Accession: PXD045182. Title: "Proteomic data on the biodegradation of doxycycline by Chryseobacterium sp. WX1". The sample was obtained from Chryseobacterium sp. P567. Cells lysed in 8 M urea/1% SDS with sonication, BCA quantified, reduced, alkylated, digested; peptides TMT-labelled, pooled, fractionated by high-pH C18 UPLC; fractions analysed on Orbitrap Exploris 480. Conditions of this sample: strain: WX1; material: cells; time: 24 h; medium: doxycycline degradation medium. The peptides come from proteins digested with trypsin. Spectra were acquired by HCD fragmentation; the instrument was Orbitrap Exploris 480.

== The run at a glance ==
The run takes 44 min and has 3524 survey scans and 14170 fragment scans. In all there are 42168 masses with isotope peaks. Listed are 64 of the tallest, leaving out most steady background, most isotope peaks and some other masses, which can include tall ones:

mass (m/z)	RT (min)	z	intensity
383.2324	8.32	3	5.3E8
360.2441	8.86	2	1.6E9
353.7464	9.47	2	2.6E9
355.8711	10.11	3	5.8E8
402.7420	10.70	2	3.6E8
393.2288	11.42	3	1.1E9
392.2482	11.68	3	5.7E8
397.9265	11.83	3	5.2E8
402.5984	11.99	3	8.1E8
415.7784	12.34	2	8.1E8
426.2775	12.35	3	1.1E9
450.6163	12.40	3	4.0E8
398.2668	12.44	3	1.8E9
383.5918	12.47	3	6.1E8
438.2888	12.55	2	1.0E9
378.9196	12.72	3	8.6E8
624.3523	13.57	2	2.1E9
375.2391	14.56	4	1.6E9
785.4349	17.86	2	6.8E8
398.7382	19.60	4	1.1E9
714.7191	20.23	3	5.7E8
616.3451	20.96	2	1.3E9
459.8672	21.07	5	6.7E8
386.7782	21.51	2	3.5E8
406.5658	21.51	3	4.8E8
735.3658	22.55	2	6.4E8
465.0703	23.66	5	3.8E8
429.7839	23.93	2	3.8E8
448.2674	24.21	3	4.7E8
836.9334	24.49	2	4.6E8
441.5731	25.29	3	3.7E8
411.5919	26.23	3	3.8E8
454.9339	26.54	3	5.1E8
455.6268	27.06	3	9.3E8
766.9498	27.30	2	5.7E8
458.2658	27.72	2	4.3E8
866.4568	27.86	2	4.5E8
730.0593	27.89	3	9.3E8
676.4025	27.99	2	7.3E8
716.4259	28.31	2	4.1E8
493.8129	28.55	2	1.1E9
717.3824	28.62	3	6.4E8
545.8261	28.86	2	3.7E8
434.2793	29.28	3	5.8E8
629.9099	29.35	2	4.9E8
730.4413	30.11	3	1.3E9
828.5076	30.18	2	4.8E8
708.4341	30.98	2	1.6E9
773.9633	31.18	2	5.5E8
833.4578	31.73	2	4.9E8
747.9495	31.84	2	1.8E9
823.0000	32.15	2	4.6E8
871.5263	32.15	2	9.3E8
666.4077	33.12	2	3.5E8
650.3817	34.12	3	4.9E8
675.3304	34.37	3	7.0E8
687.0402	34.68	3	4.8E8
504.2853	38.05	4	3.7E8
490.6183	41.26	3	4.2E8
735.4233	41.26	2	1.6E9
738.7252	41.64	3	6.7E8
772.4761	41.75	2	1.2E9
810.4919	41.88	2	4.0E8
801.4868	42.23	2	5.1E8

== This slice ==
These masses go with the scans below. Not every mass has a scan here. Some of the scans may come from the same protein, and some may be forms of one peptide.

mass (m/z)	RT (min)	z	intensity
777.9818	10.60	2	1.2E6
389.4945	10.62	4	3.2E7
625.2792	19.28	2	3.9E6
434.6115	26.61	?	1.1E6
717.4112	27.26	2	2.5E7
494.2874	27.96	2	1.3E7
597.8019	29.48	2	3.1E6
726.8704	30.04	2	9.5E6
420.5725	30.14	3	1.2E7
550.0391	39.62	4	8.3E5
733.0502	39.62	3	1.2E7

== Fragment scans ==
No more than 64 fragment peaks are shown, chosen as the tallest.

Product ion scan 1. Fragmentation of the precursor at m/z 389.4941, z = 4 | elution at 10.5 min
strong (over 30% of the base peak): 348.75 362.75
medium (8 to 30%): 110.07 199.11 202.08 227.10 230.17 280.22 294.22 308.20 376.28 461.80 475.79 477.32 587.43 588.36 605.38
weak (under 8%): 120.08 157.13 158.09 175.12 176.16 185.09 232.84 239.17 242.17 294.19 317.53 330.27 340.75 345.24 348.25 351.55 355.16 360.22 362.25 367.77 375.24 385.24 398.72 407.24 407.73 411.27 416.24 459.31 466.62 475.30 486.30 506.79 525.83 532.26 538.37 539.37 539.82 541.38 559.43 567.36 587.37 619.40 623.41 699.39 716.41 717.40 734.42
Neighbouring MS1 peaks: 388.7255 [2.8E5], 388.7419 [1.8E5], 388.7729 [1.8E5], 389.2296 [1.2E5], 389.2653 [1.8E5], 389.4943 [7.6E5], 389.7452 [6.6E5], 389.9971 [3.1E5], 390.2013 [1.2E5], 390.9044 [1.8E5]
Peak annotations:
- 376.28: y1
- 477.32: y2
- 239.17: y2(2+)
- 605.38: y3
- 734.42: y4
- 416.24: y5(2+)
- 587.43: b1
- 294.22: b1(2+)
- 362.75: b2(2+)
- 242.17: b2(3+)
- 411.27: b3(2+)
- 475.79: b4(2+)
- 317.53: b4(3+)
- 539.82: b5(2+)
- 360.22: b5(3+)
- 459.31: y2-H2O
- 587.37: y3-H2O
- 588.36: y3-NH3
- 294.19: y3-H2O(2+)
- 716.41: y4-H2O
- 717.40: y4-NH3
- 407.24: y5-H2O(2+)
- 407.73: y5-NH3(2+)
- 559.43: a1
- 385.24: precursor-NH3(4+)
- 199.11: internal-PE-CO
- 227.10: internal-PE
- 355.16: internal-PEQ
- 110.07: imm(H)
- 230.17: intact tag
Putative peptide: (tmt)-K(tmt)HPEQTK(tmt)
Est. probability: 0.99

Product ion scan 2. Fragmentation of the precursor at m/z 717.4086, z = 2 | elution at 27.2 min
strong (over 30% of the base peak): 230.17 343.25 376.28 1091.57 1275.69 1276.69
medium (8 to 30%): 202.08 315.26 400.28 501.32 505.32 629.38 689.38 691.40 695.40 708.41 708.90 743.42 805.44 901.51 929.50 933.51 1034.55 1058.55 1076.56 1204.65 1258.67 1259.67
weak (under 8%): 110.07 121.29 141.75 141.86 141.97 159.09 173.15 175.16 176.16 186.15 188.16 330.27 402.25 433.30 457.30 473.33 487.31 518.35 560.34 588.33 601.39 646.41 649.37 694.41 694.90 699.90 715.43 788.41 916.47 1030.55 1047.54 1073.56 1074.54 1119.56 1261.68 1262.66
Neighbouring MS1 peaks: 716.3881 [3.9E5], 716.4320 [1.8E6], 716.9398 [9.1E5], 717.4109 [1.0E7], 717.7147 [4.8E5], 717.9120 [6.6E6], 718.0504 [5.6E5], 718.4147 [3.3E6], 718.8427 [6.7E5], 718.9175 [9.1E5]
Peak annotations:
- 376.28: y1
- 505.32: y2
- 691.40: y3
- 805.44: y4
- 933.51: y5
- 1034.55: y6
- 1091.57: y7
- 343.25: b1
- 400.28: b2
- 501.32: b3
- 629.38: b4
- 743.42: b5
- 929.50: b6
- 1058.55: b7
- 487.31: y2-H2O
- 788.41: y4-NH3
- 916.47: y5-NH3
- 1073.56: y7-H2O
- 1074.54: y7-NH3
- 315.26: a1
- 473.33: a3
- 601.39: a4
- 715.43: a5
- 901.51: a6
- 1030.55: a7
- 708.41: precursor-H2O(2+)
- 708.90: precursor-NH3(2+)
- 159.09: imm(W)
- 230.17: intact tag
Putative peptide: (tmt)-IGTQNWEK(tmt)
Est. probability: 0.60
Runners-up: (tmt)-LGTQNWEK(tmt) - 0.35
The sequence fits with Ile and with Leu.

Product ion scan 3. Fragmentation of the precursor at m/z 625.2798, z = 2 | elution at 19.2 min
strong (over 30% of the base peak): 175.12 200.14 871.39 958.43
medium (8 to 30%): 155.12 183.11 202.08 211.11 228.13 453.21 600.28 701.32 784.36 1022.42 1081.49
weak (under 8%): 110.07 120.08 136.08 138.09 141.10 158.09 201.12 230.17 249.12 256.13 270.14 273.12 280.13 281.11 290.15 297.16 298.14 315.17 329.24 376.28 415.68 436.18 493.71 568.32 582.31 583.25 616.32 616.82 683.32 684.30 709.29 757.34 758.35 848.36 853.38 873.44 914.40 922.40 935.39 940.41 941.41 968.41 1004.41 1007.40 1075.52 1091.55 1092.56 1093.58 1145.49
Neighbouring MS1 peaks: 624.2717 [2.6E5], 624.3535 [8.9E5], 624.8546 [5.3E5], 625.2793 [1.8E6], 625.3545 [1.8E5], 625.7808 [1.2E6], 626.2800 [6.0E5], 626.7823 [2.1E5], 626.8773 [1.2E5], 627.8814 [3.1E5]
Peak annotations:
- 175.12: y1
- 290.15: y2
- 453.21: y3
- 600.28: y4
- 701.32: y5
- 848.36: y6
- 935.39: y7
- 1022.42: y8
- 228.13: b2
- 315.17: b3
- 158.09: y1-NH3
- 273.12: y2-NH3
- 436.18: y3-NH3
- 583.25: y4-NH3
- 683.32: y5-H2O
- 684.30: y5-NH3
- 784.36: y6-CH4SO
- 415.68: y6-H2O(2+)
- 871.39: y7-CH4SO
- 958.43: y8-CH4SO
- 1004.41: y8-H2O
- 211.11: b2-NH3
- 297.16: b3-H2O
- 298.14: b3-NH3
- 200.14: a2
- 183.11: internal-LS-H2O
- 201.12: internal-LS
- 249.12: internal-TF
- 120.08: imm(F)
- 136.08: imm(Y)
Putative peptide: NLSSM(ox)TFYDR
Est. probability: 0.99

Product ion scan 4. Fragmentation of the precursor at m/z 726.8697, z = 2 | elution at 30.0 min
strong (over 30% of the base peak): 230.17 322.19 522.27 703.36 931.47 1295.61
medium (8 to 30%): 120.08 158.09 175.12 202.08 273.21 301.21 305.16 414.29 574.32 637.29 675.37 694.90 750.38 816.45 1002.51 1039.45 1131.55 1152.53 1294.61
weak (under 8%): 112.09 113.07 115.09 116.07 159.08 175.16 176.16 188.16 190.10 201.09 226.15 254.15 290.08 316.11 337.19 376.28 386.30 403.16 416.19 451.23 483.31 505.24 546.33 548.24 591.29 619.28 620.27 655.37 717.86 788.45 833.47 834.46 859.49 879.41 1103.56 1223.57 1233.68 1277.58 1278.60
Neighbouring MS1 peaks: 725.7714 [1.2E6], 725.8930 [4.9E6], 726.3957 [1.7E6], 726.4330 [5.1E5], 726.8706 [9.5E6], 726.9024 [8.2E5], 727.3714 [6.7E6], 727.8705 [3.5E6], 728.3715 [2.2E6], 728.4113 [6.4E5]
Peak annotations:
- 175.12: y1
- 322.19: y2
- 451.23: y3
- 522.27: y4
- 637.29: y5
- 750.38: y6
- 879.41: y7
- 1039.45: y8
- 1152.53: y9
- 301.21: b1
- 414.29: b2
- 574.32: b3
- 703.36: b4
- 816.45: b5
- 931.47: b6
- 1002.51: b7
- 1131.55: b8
- 158.09: y1-NH3
- 305.16: y2-NH3
- 505.24: y4-NH3
- 619.28: y5-H2O
- 620.27: y5-NH3
- 273.21: a1
- 386.30: a2
- 546.33: a3
- 675.37: a4
- 788.45: a5
- 1103.56: a8
- 717.86: precursor-H2O(2+)
- 201.09: internal-AE
- 290.08: internal-C(cam)E
- 316.11: internal-N(deam)AE
- 403.16: internal-LC(cam)E
- 112.09: imm(R-NH3)
- 120.08: imm(F)
- 230.17: intact tag
Putative peptide: (tmt)-ALC(cam)EIN(deam)AEFR
Est. probability: 0.99

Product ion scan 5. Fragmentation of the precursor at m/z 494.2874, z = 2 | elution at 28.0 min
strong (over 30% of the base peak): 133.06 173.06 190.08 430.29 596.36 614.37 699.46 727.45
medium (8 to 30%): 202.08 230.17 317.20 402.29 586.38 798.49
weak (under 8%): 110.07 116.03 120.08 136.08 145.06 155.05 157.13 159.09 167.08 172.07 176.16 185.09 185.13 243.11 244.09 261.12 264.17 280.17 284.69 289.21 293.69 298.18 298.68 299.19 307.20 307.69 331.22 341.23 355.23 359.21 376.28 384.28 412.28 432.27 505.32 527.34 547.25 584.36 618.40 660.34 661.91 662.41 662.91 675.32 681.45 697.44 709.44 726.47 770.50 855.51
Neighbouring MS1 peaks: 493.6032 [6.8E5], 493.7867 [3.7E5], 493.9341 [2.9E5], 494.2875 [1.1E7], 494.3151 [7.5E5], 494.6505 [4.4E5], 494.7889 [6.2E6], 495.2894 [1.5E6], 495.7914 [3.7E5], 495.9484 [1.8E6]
Peak annotations:
- 133.06: y1
- 190.08: y2
- 261.12: y3
- 317.20: b1
- 430.29: b2
- 527.34: b3
- 614.37: b4
- 727.45: b5
- 798.49: b6
- 855.51: b7
- 116.03: y1-NH3
- 172.07: y2-H2O
- 173.06: y2-NH3
- 243.11: y3-H2O
- 244.09: y3-NH3
- 412.28: b2-H2O
- 596.36: b4-H2O
- 709.44: b5-H2O
- 289.21: a1
- 402.29: a2
- 586.38: a4
- 699.46: a5
- 770.50: a6
- 157.13: internal-IA-CO
- 167.08: internal-PS-H2O
- 185.09: internal-PS
- 185.13: internal-IA
- 280.17: internal-LPS-H2O
- 298.18: internal-LPS
- 230.17: intact tag
Putative peptide: (tmt)-SLPSIAGN
Est. probability: 0.99

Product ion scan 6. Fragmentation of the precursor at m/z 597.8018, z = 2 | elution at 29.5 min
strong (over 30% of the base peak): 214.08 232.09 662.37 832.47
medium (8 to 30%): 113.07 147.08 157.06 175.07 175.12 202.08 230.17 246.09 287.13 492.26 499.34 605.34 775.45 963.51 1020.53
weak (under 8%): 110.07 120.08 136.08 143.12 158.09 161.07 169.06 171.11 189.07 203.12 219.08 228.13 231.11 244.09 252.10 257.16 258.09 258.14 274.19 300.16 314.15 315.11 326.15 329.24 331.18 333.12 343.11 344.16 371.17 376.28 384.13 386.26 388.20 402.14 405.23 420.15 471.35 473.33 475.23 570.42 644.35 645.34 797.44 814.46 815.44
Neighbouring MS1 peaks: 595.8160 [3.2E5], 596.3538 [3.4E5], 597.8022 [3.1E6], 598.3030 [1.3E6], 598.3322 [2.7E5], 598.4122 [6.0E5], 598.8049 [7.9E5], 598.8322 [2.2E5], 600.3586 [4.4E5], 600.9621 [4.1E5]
Peak annotations:
- 175.12: y1
- 274.19: y2
- 405.23: y3
- 492.26: y4
- 605.34: y5
- 662.37: y6
- 775.45: y7
- 832.47: y8
- 963.51: y9
- 1020.53: y10
- 175.07: b2
- 232.09: b3
- 420.15: b5
- 158.09: y1-NH3
- 257.16: y2-NH3
- 388.20: y3-NH3
- 475.23: y4-NH3
- 644.35: y6-H2O
- 645.34: y6-NH3
- 814.46: y8-H2O
- 815.44: y8-NH3
- 157.06: b2-H2O
- 214.08: b3-H2O
- 402.14: b5-H2O
- 147.08: a2
- 143.12: internal-GL-CO
- 161.07: internal-GM-CO
- 171.11: internal-GL
- 189.07: internal-GM
- 219.08: internal-SM
- 228.13: internal-GLG
- 246.09: internal-GMG
- 258.14: internal-GLS
- 333.12: internal-SGMG
Putative peptide: SSGMGLGLSMVR
Est. probability: 0.99

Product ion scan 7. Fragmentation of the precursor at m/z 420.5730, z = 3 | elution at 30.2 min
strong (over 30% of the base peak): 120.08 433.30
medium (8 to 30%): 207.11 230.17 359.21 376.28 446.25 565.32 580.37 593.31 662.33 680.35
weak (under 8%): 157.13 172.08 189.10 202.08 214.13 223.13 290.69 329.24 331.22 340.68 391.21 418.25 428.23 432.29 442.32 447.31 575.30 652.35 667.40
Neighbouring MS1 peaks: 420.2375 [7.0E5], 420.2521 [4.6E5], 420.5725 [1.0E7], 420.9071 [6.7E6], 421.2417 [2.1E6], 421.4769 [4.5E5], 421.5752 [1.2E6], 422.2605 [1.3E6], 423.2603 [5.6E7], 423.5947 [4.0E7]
Peak annotations:
- 376.28: y1
- 433.30: y2
- 580.37: y3
- 290.69: y3(2+)
- 667.40: y4
- 359.21: b1
- 446.25: b2
- 593.31: b3
- 680.35: b4
- 428.23: b2-H2O
- 575.30: b3-H2O
- 662.33: b4-H2O
- 331.22: a1
- 418.25: a2
- 565.32: a3
- 652.35: a4
- 120.08: imm(F)
- 230.17: intact tag
Putative peptide: (tmt)-ESFSFGK(tmt)
Est. probability: 0.95

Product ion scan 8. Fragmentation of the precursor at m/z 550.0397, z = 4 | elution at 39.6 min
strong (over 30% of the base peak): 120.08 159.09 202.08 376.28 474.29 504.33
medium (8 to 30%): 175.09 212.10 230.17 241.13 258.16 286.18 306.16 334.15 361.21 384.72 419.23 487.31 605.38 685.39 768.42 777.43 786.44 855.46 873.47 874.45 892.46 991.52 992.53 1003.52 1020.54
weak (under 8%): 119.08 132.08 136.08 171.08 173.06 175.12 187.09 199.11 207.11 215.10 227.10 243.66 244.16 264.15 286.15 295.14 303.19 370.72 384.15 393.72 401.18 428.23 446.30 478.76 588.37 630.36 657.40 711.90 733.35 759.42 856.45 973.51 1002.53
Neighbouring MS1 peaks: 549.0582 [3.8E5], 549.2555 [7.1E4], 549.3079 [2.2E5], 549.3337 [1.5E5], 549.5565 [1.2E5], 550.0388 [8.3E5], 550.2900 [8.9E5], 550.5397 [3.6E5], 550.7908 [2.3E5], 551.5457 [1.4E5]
Peak annotations:
- 376.28: y1
- 504.33: y2
- 605.38: y3
- 303.19: y3(2+)
- 777.43: y5
- 892.46: y6
- 991.52: y7
- 361.21: b1
- 474.29: b2
- 685.39: b4
- 786.44: b5
- 873.47: b6
- 1020.54: b7
- 487.31: y2-NH3
- 244.16: y2-NH3(2+)
- 759.42: y5-H2O
- 874.45: y6-H2O
- 973.51: y7-H2O
- 768.42: b5-H2O
- 855.46: b6-H2O
- 856.45: b6-NH3
- 1002.53: b7-H2O
- 446.30: a2
- 657.40: a4
- 173.06: internal-DG
- 212.10: internal-PN
- 215.10: internal-VD
- 258.16: internal-WV-CO
- 286.15: internal-WV
- 306.16: internal-FW-CO
- 334.15: internal-FW
- 401.18: internal-WVD
- 120.08: imm(F)
- 159.09: imm(W)
- 230.17: intact tag
- 992.53: y7 13C
Putative peptide: (tmt)-MLPNTSFWVDGDTQK(tmt)
Est. probability: 0.99

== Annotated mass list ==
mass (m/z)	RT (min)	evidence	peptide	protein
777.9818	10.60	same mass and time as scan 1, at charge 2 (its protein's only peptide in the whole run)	(tmt)-K(tmt)HPEQTK(tmt)	rseP (rests on one peptide)
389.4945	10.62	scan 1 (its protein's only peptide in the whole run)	(tmt)-K(tmt)HPEQTK(tmt)	rseP (rests on one peptide)
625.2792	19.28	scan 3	NLSSM(ox)TFYDR	paaZ
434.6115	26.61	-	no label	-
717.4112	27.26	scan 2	(tmt)-IGTQNWEK(tmt) (I or L uncertain)	Insulinase family protein (A0A411DN86)
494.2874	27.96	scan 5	(tmt)-SLPSIAGN	paaZ
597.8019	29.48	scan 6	SSGMGLGLSMVR	histidine kinase (A0A411DHV0)
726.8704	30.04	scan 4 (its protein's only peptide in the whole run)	(tmt)-ALC(cam)EIN(deam)AEFR	rpsI (rests on one peptide)
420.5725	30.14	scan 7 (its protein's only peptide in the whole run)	(tmt)-ESFSFGK(tmt)	DUF1569 domain-containing protein (A0A411DII6) (rests on one peptide)
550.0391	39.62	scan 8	(tmt)-MLPNTSFWVDGDTQK(tmt)	paaZ
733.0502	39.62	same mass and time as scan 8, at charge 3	(tmt)-MLPNTSFWVDGDTQK(tmt)	paaZ

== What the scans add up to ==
- Scans 3, 5 and 8: 3 peptides of Phenylacetic acid degradation bifunctional protein PaaZ (paaZ, A0A411DSJ9, Chryseobacterium indologenes). These scans cover residues 55-64, 117-131 and 242-249 of its 831 residues.